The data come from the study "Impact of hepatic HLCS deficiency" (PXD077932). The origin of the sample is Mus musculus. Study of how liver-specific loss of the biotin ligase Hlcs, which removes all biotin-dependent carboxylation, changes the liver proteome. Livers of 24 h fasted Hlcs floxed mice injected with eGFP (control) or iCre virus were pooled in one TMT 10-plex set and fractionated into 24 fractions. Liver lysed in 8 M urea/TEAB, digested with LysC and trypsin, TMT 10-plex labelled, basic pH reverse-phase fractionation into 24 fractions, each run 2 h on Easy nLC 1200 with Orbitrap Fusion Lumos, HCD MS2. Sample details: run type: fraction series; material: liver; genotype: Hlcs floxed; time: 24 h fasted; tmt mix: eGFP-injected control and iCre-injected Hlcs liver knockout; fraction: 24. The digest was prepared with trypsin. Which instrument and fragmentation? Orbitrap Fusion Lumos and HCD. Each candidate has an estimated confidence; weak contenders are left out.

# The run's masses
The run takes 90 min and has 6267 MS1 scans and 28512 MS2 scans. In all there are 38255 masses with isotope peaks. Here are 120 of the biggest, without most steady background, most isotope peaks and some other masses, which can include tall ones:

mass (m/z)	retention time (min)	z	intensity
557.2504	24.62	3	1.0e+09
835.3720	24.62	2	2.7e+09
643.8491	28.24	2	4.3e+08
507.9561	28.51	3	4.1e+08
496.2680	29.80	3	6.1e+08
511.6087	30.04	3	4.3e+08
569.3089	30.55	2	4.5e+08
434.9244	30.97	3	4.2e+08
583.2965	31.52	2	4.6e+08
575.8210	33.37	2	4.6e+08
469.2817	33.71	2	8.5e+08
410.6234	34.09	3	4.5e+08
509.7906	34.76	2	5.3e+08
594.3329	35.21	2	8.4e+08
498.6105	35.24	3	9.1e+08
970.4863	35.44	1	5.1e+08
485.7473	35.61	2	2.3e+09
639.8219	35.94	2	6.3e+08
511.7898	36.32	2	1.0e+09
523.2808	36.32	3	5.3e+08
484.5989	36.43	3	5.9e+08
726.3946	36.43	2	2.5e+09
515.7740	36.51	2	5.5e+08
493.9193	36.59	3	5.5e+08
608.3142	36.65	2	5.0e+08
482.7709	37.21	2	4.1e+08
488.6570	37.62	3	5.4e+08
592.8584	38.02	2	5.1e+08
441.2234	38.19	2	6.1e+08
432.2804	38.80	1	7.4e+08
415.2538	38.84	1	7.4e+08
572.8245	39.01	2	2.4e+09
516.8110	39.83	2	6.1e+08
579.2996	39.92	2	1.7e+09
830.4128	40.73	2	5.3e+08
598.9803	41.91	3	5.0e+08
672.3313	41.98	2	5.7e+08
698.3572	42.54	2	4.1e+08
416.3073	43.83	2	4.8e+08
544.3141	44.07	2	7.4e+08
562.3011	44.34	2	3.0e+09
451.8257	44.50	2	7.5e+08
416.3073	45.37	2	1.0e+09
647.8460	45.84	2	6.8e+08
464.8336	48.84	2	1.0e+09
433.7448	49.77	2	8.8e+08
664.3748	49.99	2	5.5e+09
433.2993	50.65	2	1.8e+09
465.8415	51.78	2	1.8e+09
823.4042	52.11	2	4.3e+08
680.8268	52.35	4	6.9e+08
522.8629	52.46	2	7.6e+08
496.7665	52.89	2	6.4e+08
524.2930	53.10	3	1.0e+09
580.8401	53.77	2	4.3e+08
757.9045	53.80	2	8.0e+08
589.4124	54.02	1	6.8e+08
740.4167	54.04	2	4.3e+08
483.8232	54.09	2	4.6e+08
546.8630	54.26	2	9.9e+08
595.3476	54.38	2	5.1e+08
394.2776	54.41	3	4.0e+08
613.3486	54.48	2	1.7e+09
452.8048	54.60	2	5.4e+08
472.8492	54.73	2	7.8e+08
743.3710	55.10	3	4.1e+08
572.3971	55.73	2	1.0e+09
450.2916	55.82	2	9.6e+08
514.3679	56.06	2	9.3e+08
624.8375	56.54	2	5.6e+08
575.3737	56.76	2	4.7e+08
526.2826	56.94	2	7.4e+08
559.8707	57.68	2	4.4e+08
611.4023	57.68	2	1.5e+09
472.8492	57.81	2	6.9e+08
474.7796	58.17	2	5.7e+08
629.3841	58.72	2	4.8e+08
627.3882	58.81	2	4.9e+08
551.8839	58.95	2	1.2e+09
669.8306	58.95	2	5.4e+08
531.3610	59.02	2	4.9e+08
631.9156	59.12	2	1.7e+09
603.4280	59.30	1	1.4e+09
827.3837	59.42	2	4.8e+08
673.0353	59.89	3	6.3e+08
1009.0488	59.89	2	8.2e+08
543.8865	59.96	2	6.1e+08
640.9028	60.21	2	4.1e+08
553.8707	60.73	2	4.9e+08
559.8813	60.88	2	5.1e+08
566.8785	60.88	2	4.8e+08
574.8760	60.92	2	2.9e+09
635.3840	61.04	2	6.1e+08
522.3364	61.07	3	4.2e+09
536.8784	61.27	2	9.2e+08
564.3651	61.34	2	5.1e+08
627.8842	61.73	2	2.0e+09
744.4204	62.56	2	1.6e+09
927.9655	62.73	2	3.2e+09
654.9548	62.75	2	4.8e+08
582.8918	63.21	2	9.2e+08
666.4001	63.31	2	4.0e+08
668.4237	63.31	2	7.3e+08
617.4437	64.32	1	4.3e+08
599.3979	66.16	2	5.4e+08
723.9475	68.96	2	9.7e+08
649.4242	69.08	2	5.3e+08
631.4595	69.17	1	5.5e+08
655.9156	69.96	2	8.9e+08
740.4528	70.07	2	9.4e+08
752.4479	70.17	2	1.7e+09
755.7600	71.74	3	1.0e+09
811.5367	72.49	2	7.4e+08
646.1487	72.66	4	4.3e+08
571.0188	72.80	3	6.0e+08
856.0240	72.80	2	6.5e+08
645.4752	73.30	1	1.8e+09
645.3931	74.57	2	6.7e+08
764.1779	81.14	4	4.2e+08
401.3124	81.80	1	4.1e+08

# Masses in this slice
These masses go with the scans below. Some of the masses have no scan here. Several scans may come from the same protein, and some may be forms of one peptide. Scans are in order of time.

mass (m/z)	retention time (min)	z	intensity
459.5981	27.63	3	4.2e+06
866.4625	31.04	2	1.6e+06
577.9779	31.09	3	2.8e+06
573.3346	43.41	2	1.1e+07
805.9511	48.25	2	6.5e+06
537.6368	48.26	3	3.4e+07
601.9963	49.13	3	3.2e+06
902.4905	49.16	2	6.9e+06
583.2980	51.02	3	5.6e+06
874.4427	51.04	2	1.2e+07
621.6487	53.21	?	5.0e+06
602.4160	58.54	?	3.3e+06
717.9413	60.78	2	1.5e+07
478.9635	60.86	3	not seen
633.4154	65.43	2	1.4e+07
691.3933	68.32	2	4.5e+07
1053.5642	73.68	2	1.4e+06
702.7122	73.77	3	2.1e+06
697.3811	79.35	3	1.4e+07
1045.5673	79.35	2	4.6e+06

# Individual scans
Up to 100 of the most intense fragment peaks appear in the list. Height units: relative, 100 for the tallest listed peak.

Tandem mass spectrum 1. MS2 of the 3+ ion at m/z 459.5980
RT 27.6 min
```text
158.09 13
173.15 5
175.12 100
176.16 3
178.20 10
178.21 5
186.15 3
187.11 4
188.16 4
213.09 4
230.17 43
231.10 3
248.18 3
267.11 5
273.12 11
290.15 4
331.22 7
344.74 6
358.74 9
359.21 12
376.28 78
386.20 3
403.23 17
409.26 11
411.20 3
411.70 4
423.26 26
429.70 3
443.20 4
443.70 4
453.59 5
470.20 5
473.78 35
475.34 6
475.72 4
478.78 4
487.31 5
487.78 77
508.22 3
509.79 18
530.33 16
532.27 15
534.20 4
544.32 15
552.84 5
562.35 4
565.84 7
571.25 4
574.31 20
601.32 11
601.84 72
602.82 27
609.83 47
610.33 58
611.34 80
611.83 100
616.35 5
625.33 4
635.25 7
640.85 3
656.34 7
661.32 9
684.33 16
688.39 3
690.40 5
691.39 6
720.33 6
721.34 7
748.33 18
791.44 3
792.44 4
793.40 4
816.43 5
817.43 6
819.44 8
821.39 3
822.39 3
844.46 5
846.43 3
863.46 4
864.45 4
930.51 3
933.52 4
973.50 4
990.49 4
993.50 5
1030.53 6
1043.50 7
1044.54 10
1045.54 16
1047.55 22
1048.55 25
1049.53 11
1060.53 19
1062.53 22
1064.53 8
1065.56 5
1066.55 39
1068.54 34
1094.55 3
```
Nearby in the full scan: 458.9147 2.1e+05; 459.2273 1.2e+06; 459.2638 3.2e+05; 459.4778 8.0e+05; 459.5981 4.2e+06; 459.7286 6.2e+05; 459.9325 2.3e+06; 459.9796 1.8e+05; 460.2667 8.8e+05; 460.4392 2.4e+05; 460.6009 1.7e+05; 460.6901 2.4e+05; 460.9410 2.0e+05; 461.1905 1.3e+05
Interpretation: (tmt)-EK(tmt)EELDR
Match confidence: medium
Also possible: (tmt)-EK(tmt)EEIDR (very low)
The I/L forms fit the peaks equally well.
Protein: Hsp90 co-chaperone Cdc37 (Cdc37, Q61081) (or a close relative)
Fragment ions for the leading candidate: y1-NH3 = 158.09, y1 = 175.12, cleaved tag = 230.17, y2-NH3 = 273.12, y2 = 290.15, a1 = 331.22, b2^2+ = 358.74, b1 = 359.21, y3-NH3 = 386.20, y3 = 403.23, b3^2+ = 423.26, precursor-H2O^3+ = 453.59, b4-H2O^2+ = 478.78, b4^2+ = 487.78, y6^2+ = 509.79, y4 = 532.27, b5^2+ = 544.32, b6^2+ = 601.84, int(K(tmt)EE) = 616.35, y5 = 661.32

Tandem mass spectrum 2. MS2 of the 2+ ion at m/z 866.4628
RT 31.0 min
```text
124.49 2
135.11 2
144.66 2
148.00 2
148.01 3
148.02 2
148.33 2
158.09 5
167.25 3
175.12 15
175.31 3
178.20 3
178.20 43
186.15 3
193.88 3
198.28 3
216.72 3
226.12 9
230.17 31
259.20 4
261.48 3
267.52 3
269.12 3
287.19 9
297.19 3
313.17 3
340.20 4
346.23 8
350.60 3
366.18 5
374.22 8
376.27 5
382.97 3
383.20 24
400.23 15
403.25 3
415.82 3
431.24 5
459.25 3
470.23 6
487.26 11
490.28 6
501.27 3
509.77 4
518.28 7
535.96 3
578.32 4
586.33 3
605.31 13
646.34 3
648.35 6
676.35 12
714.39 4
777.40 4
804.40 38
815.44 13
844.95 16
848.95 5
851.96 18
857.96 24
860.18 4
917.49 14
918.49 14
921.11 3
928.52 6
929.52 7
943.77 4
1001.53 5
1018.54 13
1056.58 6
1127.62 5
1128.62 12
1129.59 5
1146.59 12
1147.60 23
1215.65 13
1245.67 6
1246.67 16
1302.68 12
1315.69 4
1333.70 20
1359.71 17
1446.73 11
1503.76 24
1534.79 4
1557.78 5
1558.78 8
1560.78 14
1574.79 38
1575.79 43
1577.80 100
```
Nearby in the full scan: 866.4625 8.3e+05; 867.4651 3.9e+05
Interpretation: (tmt)-GSGSSAQITQVSPQR
Match confidence: high
Protein: Integrin beta-3 (Itgb3, O54890)
Fragment ions: y1-NH3 = 158.09, y1 = 175.12, cleaved tag = 230.17, a1 = 259.20, b1 = 287.19, a2 = 346.23, b2 = 374.22, y3-NH3 = 383.20, y3 = 400.23, a3 = 403.25, b3 = 431.24, y4-NH3 = 470.23, y4 = 487.26, a4 = 490.28, b4 = 518.28, y5 = 586.33, b5 = 605.31, a6 = 648.35, b6 = 676.35, y6 = 714.39, b7 = 804.40, y7 = 815.44, b8 = 917.49, b8 13C = 918.49, y8 = 928.52, b9 = 1018.54, y9 = 1056.58, y10 = 1127.62, b10 = 1146.59, b11 = 1245.67

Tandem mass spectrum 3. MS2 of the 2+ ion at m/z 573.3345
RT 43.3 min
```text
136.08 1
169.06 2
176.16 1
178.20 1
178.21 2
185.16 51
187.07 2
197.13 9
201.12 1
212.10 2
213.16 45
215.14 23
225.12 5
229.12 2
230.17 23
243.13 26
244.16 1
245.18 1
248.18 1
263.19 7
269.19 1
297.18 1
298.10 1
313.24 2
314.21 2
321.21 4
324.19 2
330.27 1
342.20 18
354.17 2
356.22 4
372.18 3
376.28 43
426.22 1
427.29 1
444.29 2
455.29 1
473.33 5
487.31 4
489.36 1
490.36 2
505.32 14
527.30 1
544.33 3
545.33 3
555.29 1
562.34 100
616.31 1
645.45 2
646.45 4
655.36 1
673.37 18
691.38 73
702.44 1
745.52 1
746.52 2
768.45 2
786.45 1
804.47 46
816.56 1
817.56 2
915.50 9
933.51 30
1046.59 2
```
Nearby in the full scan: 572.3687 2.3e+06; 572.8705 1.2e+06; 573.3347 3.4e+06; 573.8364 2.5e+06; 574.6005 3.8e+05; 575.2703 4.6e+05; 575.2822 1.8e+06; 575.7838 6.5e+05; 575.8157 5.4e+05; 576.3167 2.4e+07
Interpretation: VLELEGEK(tmt)
Match confidence: high
Protein: COP9 signalosome complex subunit 2 (Cops2, P61202)
Fragment ions: int(EG-H2O) = 169.06, a2 = 185.16, int(EG) = 187.07, b2 = 213.16, int(LE-CO) = 215.14, int(LE-H2O) = 225.12, cleaved tag = 230.17, int(LE) = 243.13, a3 = 314.21, b3-H2O = 324.19, b3 = 342.20, int(ELE-H2O) = 354.17, int(LEL) = 356.22, int(ELE) = 372.18, y1 = 376.28, a4 = 427.29, b4 = 455.29, y2-H2O = 487.31, y2 = 505.32, y3-H2O = 544.33, y3 = 562.34, y4-H2O = 673.37, y4 = 691.38, y5-H2O = 786.45, y5 = 804.47, y6-H2O = 915.50, y6 = 933.51, y7 = 1046.59

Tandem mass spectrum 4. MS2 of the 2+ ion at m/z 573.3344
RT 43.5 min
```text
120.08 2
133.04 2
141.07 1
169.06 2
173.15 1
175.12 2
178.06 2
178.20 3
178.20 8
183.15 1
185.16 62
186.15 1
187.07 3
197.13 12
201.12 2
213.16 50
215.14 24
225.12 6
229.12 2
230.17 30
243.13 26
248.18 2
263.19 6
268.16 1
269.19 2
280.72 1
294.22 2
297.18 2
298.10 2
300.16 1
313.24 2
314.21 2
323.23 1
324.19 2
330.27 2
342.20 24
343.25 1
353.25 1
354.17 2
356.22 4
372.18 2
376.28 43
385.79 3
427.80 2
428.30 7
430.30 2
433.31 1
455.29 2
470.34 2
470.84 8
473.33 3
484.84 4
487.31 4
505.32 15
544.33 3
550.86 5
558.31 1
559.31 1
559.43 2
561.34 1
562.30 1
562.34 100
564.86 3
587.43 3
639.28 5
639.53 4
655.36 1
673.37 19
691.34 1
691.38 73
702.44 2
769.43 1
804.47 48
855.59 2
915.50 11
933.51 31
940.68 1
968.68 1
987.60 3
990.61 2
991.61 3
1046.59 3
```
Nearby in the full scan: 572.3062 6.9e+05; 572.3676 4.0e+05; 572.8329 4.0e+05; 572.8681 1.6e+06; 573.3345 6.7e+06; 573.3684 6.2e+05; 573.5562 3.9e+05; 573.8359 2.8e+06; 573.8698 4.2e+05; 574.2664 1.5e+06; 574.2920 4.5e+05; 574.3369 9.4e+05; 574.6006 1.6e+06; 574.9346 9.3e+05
Same precursor as scan 3 and at about the same time. Shared peaks include that scan's b4, y1, y2, y3, y4, y5, y6 and y7.
Interpretation: VLELEGEK(tmt)
Match confidence: high
Protein: COP9 signalosome complex subunit 2 (Cops2, P61202)
Fragment ions: int(EG-H2O) = 169.06, a2 = 185.16, int(EG) = 187.07, b2 = 213.16, int(LE-CO) = 215.14, int(LE-H2O) = 225.12, cleaved tag = 230.17, int(LE) = 243.13, int(LEG) = 300.16, a3 = 314.21, b3-H2O = 324.19, b3 = 342.20, int(ELE-H2O) = 354.17, int(LEL) = 356.22, int(ELE) = 372.18, y1 = 376.28, b4 = 455.29, y2-H2O = 487.31, y2 = 505.32, y3-H2O = 544.33, y3 = 562.34, y4-H2O = 673.37, y4 = 691.38, y5 = 804.47, y6-H2O = 915.50, y6 = 933.51, y7 = 1046.59

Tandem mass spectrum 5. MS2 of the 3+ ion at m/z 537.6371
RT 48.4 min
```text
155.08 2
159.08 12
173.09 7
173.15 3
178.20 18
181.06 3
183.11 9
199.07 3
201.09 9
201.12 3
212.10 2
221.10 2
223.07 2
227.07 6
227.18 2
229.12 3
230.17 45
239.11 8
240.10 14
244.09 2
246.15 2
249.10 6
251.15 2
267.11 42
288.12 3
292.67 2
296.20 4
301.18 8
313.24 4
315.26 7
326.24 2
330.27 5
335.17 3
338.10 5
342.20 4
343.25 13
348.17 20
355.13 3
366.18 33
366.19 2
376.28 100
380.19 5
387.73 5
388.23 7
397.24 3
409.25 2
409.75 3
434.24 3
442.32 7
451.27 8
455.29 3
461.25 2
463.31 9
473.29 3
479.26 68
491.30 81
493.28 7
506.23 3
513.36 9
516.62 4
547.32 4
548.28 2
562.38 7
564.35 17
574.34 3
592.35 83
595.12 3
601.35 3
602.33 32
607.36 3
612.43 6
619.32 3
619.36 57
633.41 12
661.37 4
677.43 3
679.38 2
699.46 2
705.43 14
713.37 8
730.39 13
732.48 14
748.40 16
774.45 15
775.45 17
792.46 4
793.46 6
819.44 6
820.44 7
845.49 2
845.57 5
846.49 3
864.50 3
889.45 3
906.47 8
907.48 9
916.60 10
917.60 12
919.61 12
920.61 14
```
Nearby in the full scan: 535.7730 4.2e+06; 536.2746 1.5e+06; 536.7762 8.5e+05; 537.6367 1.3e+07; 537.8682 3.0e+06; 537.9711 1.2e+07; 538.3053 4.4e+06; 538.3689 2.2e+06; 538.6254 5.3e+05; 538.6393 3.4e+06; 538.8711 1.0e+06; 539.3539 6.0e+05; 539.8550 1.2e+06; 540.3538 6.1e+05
Interpretation: HEVLLISAEQDK(tmt)
Match confidence: high
Protein: Vigilin (Hdlbp, Q8VDJ3)
Fragment ions: int(SA) = 159.08, int(AE-CO) = 173.09, int(IS-H2O) = 183.11, int(AE) = 201.09, int(IS) = 201.12, int(LL) = 227.18, int(EV) = 229.12, cleaved tag = 230.17, a2 = 239.11, int(QD) = 244.09, y2^2+ = 246.15, b2-H2O = 249.10, b2 = 267.11, int(SAE) = 288.12, y3-H2O^2+ = 301.18, int(VLL) = 326.24, int(EVL) = 342.20, b3-H2O = 348.17, b3 = 366.18, y4-NH3^2+ = 366.19, y1 = 376.28, b7-H2O^2+ = 387.73, a4 = 451.27, int(EVLL) = 455.29, b4-H2O = 461.25, y2-H2O = 473.29, b4 = 479.26, y2 = 491.30, a5 = 564.35, b5-H2O = 574.34, b5 = 592.35, y3-H2O = 601.35, y3-NH3 = 602.33, y3 = 619.36, a6 = 677.43, b6 = 705.43, y4-H2O = 730.39, y4 = 748.40, b7-H2O = 774.45, b7 = 792.46, y5 = 819.44, b8-H2O = 845.49, y6-NH3 = 889.45, y6 = 906.47, y6 13C = 907.48

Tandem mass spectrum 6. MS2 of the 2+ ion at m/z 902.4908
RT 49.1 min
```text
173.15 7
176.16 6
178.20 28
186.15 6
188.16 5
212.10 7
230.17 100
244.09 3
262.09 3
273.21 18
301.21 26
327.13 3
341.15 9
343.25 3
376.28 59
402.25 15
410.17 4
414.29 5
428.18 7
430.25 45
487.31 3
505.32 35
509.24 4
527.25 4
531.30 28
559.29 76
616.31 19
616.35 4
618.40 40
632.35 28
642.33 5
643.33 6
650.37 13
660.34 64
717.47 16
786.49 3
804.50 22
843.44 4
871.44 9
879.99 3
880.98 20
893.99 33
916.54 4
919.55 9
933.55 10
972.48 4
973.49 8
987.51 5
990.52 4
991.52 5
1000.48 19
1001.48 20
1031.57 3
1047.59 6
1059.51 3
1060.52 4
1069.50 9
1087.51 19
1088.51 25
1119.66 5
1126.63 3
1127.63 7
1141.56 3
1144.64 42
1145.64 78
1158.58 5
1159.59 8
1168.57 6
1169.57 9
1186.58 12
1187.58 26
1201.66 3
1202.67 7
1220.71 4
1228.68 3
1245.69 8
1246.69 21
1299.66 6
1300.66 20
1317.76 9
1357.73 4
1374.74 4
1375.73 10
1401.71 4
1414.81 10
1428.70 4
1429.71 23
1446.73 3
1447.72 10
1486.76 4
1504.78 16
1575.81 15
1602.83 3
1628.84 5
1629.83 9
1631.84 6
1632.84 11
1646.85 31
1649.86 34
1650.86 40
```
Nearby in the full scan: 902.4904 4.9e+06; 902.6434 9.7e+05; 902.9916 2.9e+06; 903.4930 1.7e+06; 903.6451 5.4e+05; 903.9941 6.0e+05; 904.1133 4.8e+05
Interpretation: (tmt)-AEETPNESVLEK(tmt)
Match confidence: high
Protein: Nuclear autoantigenic sperm protein (Nasp, Q99MD9)
Fragment ions: int(PN) = 212.10, cleaved tag = 230.17, int(NE) = 244.09, a1 = 273.21, b1 = 301.21, int(PNE) = 341.15, y1 = 376.28, a2 = 402.25, int(PNES) = 428.18, b2 = 430.25, y2-H2O = 487.31, y2 = 505.32, int(PNESV) = 527.25, a3 = 531.30, b3 = 559.29, y3 = 618.40, a4 = 632.35, b4-H2O = 642.33, b4 = 660.34, y4 = 717.47, y5-H2O = 786.49, y5 = 804.50, a6 = 843.44, b6 = 871.44, y6 = 933.55, a7 = 972.48, b7 = 1000.48, b7 13C = 1001.48, y7 = 1047.59, a8 = 1059.51, a8 13C = 1060.52, b8-H2O = 1069.50, b8 = 1087.51, b8 13C = 1088.51, y8-H2O = 1126.63, y8 = 1144.64, a9 = 1158.58, b9-H2O = 1168.57, b9-H2O 13C = 1169.57, b9 = 1186.58, y9 = 1245.69, b10 = 1299.66, y10 = 1374.74, b11 = 1428.70

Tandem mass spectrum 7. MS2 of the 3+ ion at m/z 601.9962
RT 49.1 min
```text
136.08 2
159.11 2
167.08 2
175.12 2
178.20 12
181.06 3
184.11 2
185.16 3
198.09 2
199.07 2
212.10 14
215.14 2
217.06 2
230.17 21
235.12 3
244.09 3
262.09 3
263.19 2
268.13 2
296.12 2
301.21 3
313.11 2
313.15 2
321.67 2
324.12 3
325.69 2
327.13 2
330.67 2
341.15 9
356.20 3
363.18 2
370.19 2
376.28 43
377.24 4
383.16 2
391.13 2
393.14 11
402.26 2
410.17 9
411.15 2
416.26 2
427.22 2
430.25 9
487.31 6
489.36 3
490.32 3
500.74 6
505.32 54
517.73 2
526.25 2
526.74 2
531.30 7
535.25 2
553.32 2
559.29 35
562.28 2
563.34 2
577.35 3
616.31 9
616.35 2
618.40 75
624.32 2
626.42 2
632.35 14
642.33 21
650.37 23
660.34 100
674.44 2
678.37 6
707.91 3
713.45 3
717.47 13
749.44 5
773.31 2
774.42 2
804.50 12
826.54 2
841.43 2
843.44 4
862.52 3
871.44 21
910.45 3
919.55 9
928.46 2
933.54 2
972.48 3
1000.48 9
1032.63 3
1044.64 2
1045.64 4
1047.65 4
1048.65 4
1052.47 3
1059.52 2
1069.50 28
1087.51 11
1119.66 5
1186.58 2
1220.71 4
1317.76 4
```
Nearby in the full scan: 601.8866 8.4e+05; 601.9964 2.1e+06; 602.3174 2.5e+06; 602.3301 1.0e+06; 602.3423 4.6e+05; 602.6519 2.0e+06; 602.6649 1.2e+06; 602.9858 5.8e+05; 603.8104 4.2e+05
The same neutral mass as scan 6, at another charge and at about the same time. Shared peaks include scan 6's b8, b9, y1, y2, y3, y4, y5 and y6.
Interpretation: (tmt)-AEETPNESVLEK(tmt)
Match confidence: high
Protein: Nuclear autoantigenic sperm protein (Nasp, Q99MD9)
Fragment ions: int(PN-CO) = 184.11, int(PN) = 212.10, cleaved tag = 230.17, int(NE) = 244.09, b1 = 301.21, int(TPN) = 313.15, int(PNE) = 341.15, y1 = 376.28, a2 = 402.26, b2 = 430.25, y2-H2O = 487.31, y2 = 505.32, a3 = 531.30, b3 = 559.29, y3 = 618.40, a4 = 632.35, b4-H2O = 642.33, b4 = 660.34, y4 = 717.47, y5 = 804.50, a6 = 843.44, b6 = 871.44, y6 = 933.54, a7 = 972.48, b7 = 1000.48, a8 = 1059.52, b8-H2O = 1069.50, b8 = 1087.51, b9 = 1186.58

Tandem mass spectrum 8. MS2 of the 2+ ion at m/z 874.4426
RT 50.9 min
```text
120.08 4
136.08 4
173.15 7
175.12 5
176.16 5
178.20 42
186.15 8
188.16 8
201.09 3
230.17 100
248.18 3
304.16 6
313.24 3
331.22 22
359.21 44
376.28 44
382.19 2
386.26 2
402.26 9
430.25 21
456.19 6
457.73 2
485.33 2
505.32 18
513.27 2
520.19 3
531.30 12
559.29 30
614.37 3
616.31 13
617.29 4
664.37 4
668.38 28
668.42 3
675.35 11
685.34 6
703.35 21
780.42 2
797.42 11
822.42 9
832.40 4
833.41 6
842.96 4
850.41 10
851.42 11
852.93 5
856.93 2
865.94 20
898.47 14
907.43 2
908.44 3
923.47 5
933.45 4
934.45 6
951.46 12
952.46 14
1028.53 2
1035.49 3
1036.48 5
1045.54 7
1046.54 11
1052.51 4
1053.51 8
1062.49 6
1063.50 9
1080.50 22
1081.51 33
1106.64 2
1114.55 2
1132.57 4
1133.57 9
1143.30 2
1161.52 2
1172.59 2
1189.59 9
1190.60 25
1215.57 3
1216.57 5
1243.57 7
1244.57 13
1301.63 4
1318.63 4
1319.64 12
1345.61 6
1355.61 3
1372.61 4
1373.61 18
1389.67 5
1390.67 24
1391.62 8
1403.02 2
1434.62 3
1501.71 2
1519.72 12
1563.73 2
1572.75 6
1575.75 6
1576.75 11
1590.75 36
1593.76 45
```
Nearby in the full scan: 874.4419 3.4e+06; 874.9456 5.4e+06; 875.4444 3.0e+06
Interpretation: (tmt)-EAEGSFTEYEK(tmt)
Match confidence: high
Protein: Nuclear autoantigenic sperm protein (Nasp, Q99MD9)
Fragment ions: immonium F = 120.08, immonium Y = 136.08, int(AE) = 201.09, cleaved tag = 230.17, a1 = 331.22, b1 = 359.21, y1 = 376.28, a2 = 402.26, b2 = 430.25, y2 = 505.32, a3 = 531.30, b3 = 559.29, b4 = 616.31, y3 = 668.38, a5 = 675.35, b5-H2O = 685.34, b5 = 703.35, y4 = 797.42, a6 = 822.42, b6-H2O = 832.40, b6 = 850.41, b6 13C = 851.42, y5 = 898.47, a7 = 923.47, b7-H2O = 933.45, b7 = 951.46, b7 13C = 952.46, y6 = 1045.54, a8 = 1052.51, b8-H2O = 1062.49, b8 = 1080.50, y7 = 1132.57, y8 = 1189.59, a9 = 1215.57, b9 = 1243.57, y9 = 1318.63, b10 = 1372.61, y10 = 1389.67

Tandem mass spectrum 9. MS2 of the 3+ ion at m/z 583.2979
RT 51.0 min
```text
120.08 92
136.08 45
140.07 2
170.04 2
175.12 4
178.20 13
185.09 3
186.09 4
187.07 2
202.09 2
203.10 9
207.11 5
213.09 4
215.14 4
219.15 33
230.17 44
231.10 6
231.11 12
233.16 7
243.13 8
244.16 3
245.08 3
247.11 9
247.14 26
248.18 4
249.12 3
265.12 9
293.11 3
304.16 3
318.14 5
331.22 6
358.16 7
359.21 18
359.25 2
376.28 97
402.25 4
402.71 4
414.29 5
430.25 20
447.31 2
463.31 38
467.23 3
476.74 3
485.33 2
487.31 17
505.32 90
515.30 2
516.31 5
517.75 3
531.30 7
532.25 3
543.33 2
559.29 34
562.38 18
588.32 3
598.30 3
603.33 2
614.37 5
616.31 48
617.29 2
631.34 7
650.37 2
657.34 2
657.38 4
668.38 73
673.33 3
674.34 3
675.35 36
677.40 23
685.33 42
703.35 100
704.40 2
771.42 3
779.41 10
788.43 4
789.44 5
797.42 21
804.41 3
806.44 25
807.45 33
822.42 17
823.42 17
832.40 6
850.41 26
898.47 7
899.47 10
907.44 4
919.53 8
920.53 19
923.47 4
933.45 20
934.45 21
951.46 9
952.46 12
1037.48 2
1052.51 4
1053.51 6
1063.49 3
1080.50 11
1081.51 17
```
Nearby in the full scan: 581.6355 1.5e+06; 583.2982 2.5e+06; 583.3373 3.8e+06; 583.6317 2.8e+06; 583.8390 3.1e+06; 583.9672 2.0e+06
Same neutral mass as scan 8, at another charge and at about the same time. Shared peaks include that scan's b6, b7, b8, y1, y2, y3, y4 and y5.
Interpretation: (tmt)-EAEGSFTEYEK(tmt)
Match confidence: high
Protein: Nuclear autoantigenic sperm protein (Nasp, Q99MD9)
Fragment ions: immonium F = 120.08, immonium Y = 136.08, int(EG) = 187.07, int(TE-CO) = 203.10, int(TE-H2O) = 213.09, cleaved tag = 230.17, int(TE) = 231.10, int(FT-H2O) = 231.11, y2-H2O^2+ = 244.16, int(FT) = 249.12, int(EY-CO) = 265.12, int(EY) = 293.11, a1 = 331.22, b1 = 359.21, y1-NH3 = 359.25, y1 = 376.28, a2 = 402.25, b2 = 430.25, y2-H2O = 487.31, y2 = 505.32, a3 = 531.30, b3 = 559.29, a4 = 588.32, b4-H2O = 598.30, b4 = 616.31, y3-H2O = 650.37, y3 = 668.38, a5 = 675.35, b5-H2O = 685.33, b5 = 703.35, y4-H2O = 779.41, y4 = 797.42, a6 = 822.42, a6 13C = 823.42, b6-H2O = 832.40, b6 = 850.41, y5 = 898.47, a7 = 923.47, b7-H2O = 933.45, b7-H2O 13C = 934.45, b7 = 951.46, a8 = 1052.51, b8 = 1080.50

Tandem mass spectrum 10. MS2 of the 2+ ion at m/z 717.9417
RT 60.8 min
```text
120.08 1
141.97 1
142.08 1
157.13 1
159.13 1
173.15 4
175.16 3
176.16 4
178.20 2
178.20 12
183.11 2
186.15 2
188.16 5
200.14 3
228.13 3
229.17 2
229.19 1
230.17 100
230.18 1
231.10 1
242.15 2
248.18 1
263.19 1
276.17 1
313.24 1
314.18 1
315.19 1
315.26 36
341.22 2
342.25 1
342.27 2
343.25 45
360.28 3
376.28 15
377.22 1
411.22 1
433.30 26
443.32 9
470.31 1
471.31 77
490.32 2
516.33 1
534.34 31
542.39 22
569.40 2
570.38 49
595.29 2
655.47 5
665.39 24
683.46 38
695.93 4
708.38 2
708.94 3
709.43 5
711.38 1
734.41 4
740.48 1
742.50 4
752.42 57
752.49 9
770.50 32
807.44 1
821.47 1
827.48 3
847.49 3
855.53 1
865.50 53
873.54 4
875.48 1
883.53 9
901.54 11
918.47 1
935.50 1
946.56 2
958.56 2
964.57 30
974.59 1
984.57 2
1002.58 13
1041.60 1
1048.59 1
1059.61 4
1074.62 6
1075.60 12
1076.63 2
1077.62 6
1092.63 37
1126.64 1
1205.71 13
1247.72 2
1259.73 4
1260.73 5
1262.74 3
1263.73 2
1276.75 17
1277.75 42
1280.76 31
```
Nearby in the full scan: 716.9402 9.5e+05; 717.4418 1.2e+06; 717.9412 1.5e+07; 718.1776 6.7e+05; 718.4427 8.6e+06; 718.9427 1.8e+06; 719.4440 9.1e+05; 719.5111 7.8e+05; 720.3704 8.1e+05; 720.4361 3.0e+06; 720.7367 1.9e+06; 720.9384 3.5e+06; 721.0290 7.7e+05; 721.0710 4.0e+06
Interpretation: (tmt)-IQVLSMTGK(tmt)
Match confidence: high
Protein: Mitochondrial ornithine transporter 1 (Slc25a15, Q9WVD5)
Fragment ions: int(QV-CO) = 200.14, int(QV) = 228.13, cleaved tag = 230.17, a1 = 315.26, int(QVL) = 341.22, b1 = 343.25, y1 = 376.28, y2 = 433.30, a2 = 443.32, b2 = 471.31, y3-H2O = 516.33, y3 = 534.34, a3 = 542.39, b3 = 570.38, a4 = 655.47, y4 = 665.39, b4 = 683.46, precursor-H2O^2+ = 708.94, precursor-NH3^2+ = 709.43, y5-H2O = 734.41, a5 = 742.50, y5 = 752.42, b5-H2O = 752.49, b5 = 770.50, y6-H2O = 847.49, y6 = 865.50, a6 = 873.54, b6-H2O = 883.53, b6 = 901.54, y7-H2O = 946.56, y7 = 964.57, a7 = 974.59, b7-H2O = 984.57, b7 = 1002.58, b8-H2O = 1041.60, b8 = 1059.61, y8-H2O = 1074.62, y8-NH3 = 1075.60, y8 = 1092.63

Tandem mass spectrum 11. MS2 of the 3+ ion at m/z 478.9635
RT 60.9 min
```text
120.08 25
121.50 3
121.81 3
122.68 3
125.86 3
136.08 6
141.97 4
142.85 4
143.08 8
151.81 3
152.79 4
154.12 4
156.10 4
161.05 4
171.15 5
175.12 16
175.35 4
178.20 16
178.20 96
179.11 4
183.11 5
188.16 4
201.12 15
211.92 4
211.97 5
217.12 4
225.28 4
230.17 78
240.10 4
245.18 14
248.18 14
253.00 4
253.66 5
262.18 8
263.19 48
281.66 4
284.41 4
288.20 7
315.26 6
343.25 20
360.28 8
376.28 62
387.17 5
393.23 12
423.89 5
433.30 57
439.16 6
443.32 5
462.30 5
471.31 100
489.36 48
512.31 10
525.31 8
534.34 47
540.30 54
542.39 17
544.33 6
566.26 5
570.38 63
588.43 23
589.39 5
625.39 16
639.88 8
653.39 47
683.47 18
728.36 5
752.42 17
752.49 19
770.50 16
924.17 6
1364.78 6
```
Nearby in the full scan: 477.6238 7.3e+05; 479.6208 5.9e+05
The same neutral mass as scan 10, at another charge and at about the same time. Recurring here: that scan's b2, b3, b4, b5, y1, y2, y3 and y5.
Interpretation: (tmt)-IQVLSMTGK(tmt)
Match confidence: high
Protein: Mitochondrial ornithine transporter 1 (Slc25a15, Q9WVD5)
Fragment ions: cleaved tag = 230.17, a1 = 315.26, b1 = 343.25, y1 = 376.28, y2 = 433.30, a2 = 443.32, b2 = 471.31, y3 = 534.34, a3 = 542.39, b3 = 570.38, b4 = 683.47, y5 = 752.42, b5-H2O = 752.49, b5 = 770.50

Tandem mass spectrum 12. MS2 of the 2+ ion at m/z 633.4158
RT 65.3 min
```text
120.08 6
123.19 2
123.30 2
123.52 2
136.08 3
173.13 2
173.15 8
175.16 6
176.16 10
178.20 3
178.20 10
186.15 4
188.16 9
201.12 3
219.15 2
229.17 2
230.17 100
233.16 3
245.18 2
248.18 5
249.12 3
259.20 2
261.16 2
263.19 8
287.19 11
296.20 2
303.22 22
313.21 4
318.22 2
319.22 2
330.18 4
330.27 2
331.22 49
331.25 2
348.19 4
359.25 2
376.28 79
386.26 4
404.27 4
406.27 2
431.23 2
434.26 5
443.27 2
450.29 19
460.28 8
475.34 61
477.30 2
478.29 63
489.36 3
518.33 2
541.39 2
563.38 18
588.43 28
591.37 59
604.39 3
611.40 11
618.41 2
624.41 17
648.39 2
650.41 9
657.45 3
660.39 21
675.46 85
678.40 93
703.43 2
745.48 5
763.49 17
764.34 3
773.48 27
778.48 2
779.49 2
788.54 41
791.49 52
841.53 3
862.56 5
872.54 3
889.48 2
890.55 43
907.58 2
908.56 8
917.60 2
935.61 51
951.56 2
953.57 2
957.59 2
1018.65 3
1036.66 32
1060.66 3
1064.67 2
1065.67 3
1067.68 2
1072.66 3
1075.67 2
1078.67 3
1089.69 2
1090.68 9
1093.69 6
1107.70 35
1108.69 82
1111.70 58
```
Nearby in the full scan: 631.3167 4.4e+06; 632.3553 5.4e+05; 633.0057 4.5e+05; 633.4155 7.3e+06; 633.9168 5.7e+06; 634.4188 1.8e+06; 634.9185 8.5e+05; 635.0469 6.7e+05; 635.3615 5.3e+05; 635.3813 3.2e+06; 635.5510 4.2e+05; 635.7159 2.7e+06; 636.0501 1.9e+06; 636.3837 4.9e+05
Interpretation: (tmt)-TFLSIVK(tmt)
Match confidence: high
Protein: Mitochondrial ornithine transporter 1 (Slc25a15, Q9WVD5)
Fragment ions: immonium F = 120.08, int(LS-CO) = 173.13, int(LS) = 201.12, cleaved tag = 230.17, int(FL-CO) = 233.16, int(FL) = 261.16, a1 = 303.22, int(FLS-H2O) = 330.18, b1 = 331.22, int(FLS) = 348.19, y1-NH3 = 359.25, y1 = 376.28, y5-NH3^2+ = 386.26, a2 = 450.29, b2-H2O = 460.28, y2 = 475.34, b2 = 478.29, a3 = 563.38, y3 = 588.43, b3 = 591.37, precursor-H2O^2+ = 624.41, a4 = 650.41, y4-H2O = 657.45, b4-H2O = 660.39, y4 = 675.46, b4 = 678.40, a5 = 763.49, b5-H2O = 773.48, y5 = 788.54, b5 = 791.49, a6 = 862.56, b6-H2O = 872.54, b6 = 890.55, y6-H2O = 917.60, y6 = 935.61

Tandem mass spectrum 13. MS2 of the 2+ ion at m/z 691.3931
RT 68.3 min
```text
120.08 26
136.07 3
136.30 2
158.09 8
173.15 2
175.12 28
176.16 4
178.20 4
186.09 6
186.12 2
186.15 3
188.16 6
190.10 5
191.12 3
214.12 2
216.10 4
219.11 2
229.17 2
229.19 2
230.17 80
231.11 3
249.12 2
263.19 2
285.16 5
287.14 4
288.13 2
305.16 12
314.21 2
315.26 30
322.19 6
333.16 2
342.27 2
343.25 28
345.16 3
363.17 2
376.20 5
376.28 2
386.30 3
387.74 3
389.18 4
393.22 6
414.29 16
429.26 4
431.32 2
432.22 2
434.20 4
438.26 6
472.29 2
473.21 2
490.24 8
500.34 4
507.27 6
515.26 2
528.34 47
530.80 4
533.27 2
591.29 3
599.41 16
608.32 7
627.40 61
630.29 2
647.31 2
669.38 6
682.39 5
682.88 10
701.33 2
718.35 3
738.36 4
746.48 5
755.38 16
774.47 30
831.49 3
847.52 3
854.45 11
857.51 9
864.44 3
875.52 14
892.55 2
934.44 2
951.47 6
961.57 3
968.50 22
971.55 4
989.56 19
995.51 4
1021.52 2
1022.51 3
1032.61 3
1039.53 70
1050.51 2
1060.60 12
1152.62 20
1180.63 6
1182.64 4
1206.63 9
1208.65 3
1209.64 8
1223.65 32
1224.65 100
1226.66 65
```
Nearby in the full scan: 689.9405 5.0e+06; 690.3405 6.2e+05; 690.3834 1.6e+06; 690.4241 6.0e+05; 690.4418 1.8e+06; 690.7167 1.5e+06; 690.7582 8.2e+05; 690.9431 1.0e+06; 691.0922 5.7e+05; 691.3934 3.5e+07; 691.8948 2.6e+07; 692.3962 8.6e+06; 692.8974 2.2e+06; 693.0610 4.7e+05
Interpretation: (tmt)-IANVFTNAFR
Match confidence: high
Protein: Myeloperoxidase (Mpo, P11247)
Fragment ions: immonium F = 120.08, y1-NH3 = 158.09, y1 = 175.12, int(AN) = 186.09, int(NV-CO) = 186.12, int(AF-CO) = 191.12, int(NV) = 214.12, int(TN) = 216.10, int(AF) = 219.11, cleaved tag = 230.17, int(FT-H2O) = 231.11, int(FT) = 249.12, int(ANV) = 285.16, int(TNA) = 287.14, y2-NH3 = 305.16, a1 = 315.26, y2 = 322.19, int(NAF) = 333.16, b1 = 343.25, int(FTN-H2O) = 345.16, int(FTN) = 363.17, y3-NH3 = 376.20, a2 = 386.30, y3 = 393.22, b2 = 414.29, int(ANVF) = 432.22, int(FTNA) = 434.20, y4-NH3 = 490.24, a3 = 500.34, y4 = 507.27, b3 = 528.34, y5-NH3 = 591.29, a4 = 599.41, y5 = 608.32, b4 = 627.40, precursor-H2O^2+ = 682.39, precursor-NH3^2+ = 682.88, y6-NH3 = 738.36, a5 = 746.48, y6 = 755.38, b5 = 774.47, a6 = 847.52, y7 = 854.45, b6-H2O = 857.51, b6 = 875.52, y8-NH3 = 951.47, a7 = 961.57, y8 = 968.50, b7-H2O = 971.55, b7 = 989.56, y9-H2O = 1021.52, y9-NH3 = 1022.51, a8 = 1032.61, y9 = 1039.53, b8 = 1060.60

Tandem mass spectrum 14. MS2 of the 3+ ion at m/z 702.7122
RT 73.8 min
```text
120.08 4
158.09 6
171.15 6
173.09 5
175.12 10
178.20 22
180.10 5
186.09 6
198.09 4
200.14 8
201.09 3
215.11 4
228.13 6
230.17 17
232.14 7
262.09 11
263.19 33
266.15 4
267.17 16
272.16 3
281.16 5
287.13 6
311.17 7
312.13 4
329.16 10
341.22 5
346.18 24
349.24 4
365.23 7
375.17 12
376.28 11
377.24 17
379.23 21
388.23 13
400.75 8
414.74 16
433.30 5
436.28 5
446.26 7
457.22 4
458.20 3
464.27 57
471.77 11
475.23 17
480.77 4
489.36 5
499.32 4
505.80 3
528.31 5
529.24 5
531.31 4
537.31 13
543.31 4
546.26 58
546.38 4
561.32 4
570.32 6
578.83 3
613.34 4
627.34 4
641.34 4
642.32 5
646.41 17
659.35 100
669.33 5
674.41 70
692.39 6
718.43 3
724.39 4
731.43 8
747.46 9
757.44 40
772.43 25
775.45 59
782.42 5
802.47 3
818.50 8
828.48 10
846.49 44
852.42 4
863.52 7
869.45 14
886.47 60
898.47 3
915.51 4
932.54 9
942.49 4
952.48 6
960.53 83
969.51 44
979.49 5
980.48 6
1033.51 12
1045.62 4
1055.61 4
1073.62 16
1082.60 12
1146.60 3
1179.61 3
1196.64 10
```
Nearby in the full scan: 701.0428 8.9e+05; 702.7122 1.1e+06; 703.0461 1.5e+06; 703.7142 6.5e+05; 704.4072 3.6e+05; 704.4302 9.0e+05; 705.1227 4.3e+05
Interpretation: (tmt)-FSPLTANLM(ox)NLLAENGR
Match confidence: high
Protein: ATP synthase peripheral stalk subunit OSCP, mitochondrial (Atp5po, Q9DB20)
Fragment ions: immonium F = 120.08, y1-NH3 = 158.09, int(TA) = 173.09, y1 = 175.12, int(AN) = 186.09, int(NL-CO) = 200.14, int(AE) = 201.09, y2-NH3 = 215.11, int(NL) = 228.13, cleaved tag = 230.17, y2 = 232.14, int(M(ox)N) = 262.09, int(TAN) = 287.13, y3-NH3 = 329.16, int(NLL) = 341.22, y3 = 346.18, a1 = 349.24, int(NLM(ox)) = 375.17, b1 = 377.24, a2 = 436.28, b2-H2O = 446.26, y4-H2O = 457.22, y4-NH3 = 458.20, b2 = 464.27, y4 = 475.23, y5-NH3 = 529.24, b3-H2O = 543.31, y5 = 546.26, b3 = 561.32, y6-H2O = 641.34, y6-NH3 = 642.32, a4 = 646.41, y6 = 659.35, b4 = 674.41, a5 = 747.46, b5-H2O = 757.44, y7 = 772.43, b5 = 775.45, a6 = 818.50, b6-H2O = 828.48, b6 = 846.49, y8-NH3 = 869.45, y8 = 886.47, a7 = 932.54, b7 = 960.53, y9-CH4SO = 969.51, y9 = 1033.51, a8 = 1045.62, b8-H2O = 1055.61, b8 = 1073.62, y10-CH4SO = 1082.60, y10 = 1146.60, y11-CH4SO = 1196.64

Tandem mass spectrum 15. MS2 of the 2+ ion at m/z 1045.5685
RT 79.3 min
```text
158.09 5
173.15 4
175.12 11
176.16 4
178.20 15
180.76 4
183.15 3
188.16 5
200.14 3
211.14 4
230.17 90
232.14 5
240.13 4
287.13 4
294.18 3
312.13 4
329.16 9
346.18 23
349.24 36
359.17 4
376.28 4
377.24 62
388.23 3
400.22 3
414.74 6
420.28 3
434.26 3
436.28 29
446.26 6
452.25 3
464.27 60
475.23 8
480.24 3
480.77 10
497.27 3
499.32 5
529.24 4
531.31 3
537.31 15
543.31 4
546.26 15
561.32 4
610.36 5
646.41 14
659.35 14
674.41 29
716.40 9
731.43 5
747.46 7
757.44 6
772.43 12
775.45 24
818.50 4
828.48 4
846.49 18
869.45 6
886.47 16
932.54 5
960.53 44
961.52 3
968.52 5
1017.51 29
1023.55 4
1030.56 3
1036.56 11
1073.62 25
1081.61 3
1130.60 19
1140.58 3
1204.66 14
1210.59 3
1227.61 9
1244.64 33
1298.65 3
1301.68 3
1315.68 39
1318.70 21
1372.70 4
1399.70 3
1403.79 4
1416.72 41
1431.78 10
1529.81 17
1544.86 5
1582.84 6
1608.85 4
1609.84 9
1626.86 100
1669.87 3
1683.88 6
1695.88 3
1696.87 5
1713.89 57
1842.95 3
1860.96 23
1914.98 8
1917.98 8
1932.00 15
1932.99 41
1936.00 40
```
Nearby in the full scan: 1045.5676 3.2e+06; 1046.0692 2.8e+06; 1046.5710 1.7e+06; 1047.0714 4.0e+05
Relative to scan 14, the neutral mass is about 15.99 Da lighter. Recurring here: that scan's y1, y2, y3, y4, y5, y6, y7 and y8. Moved by the same mass: scan 14's y9 to 1017.51, y10 to 1130.60.
Interpretation: (tmt)-FSPLTANLMNLLAENGR
Match confidence: high
Protein: ATP synthase peripheral stalk subunit OSCP, mitochondrial (Atp5po, Q9DB20)
Fragment ions: y1-NH3 = 158.09, y1 = 175.12, int(PL-CO) = 183.15, int(PL) = 211.14, cleaved tag = 230.17, y2 = 232.14, int(TAN) = 287.13, y3-NH3 = 329.16, y3 = 346.18, a1 = 349.24, int(NLM) = 359.17, b1 = 377.24, int(LTAN) = 400.22, a2 = 436.28, b2-H2O = 446.26, b2 = 464.27, y4 = 475.23, int(PLTAN) = 497.27, y5-NH3 = 529.24, b3-H2O = 543.31, y5 = 546.26, b3 = 561.32, int(PLTANL) = 610.36, a4 = 646.41, y6 = 659.35, b4 = 674.41, a5 = 747.46, b5-H2O = 757.44, y7 = 772.43, b5 = 775.45, a6 = 818.50, b6-H2O = 828.48, b6 = 846.49, y8-NH3 = 869.45, y8 = 886.47, a7 = 932.54, b7 = 960.53, y9 = 1017.51, precursor-H2O^2+ = 1036.56, b8 = 1073.62, y10 = 1130.60, b9 = 1204.66, y11-NH3 = 1227.61, y11 = 1244.64, y12-NH3 = 1298.65, b10-NH3 = 1301.68, y12 = 1315.68, b10 = 1318.70, y13-NH3 = 1399.70, a11 = 1403.79, y13 = 1416.72, b11 = 1431.78, y14 = 1529.81, b12 = 1544.86, y15-H2O = 1608.85, y15-NH3 = 1609.84, y15 = 1626.86, y16-H2O = 1695.88, y16-NH3 = 1696.87, y16 = 1713.89

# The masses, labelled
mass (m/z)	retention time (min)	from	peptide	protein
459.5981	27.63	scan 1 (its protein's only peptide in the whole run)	(tmt)-EK(tmt)EELDR (I or L uncertain)	Cdc37 (or a close relative) (rests on one peptide)
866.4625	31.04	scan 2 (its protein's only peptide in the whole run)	(tmt)-GSGSSAQITQVSPQR	Itgb3 (rests on one peptide)
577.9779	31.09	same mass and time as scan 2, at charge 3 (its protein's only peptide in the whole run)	(tmt)-GSGSSAQITQVSPQR	Itgb3 (rests on one peptide)
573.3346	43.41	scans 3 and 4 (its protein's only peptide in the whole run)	VLELEGEK(tmt)	Cops2 (rests on one peptide)
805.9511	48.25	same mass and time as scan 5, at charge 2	HEVLLISAEQDK(tmt)	Hdlbp
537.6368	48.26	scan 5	HEVLLISAEQDK(tmt)	Hdlbp
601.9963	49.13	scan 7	(tmt)-AEETPNESVLEK(tmt)	Nasp
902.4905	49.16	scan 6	(tmt)-AEETPNESVLEK(tmt)	Nasp
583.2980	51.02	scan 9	(tmt)-EAEGSFTEYEK(tmt)	Nasp
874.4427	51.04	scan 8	(tmt)-EAEGSFTEYEK(tmt)	Nasp
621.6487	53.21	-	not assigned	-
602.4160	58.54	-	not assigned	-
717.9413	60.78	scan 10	(tmt)-IQVLSMTGK(tmt)	Slc25a15
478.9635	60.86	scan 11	(tmt)-IQVLSMTGK(tmt)	Slc25a15
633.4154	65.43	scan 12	(tmt)-TFLSIVK(tmt)	Slc25a15
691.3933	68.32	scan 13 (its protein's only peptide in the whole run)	(tmt)-IANVFTNAFR	Mpo (rests on one peptide)
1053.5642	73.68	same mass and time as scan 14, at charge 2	(tmt)-FSPLTANLM(ox)NLLAENGR	Atp5po
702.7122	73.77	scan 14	(tmt)-FSPLTANLM(ox)NLLAENGR	Atp5po
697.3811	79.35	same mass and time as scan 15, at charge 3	(tmt)-FSPLTANLMNLLAENGR	Atp5po
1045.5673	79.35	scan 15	(tmt)-FSPLTANLMNLLAENGR	Atp5po

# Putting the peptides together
- Scans 6, 7, 8 and 9: 2 peptides of Nuclear autoantigenic sperm protein (Nasp, Q99MD9). These scans cover residues 476-487 and 613-623 of its 773 residues.
- Scans 10, 11 and 12: 2 peptides of Mitochondrial ornithine transporter 1 (Slc25a15, Q9WVD5). These scans cover residues 237-245 and 252-258 of its 301 residues.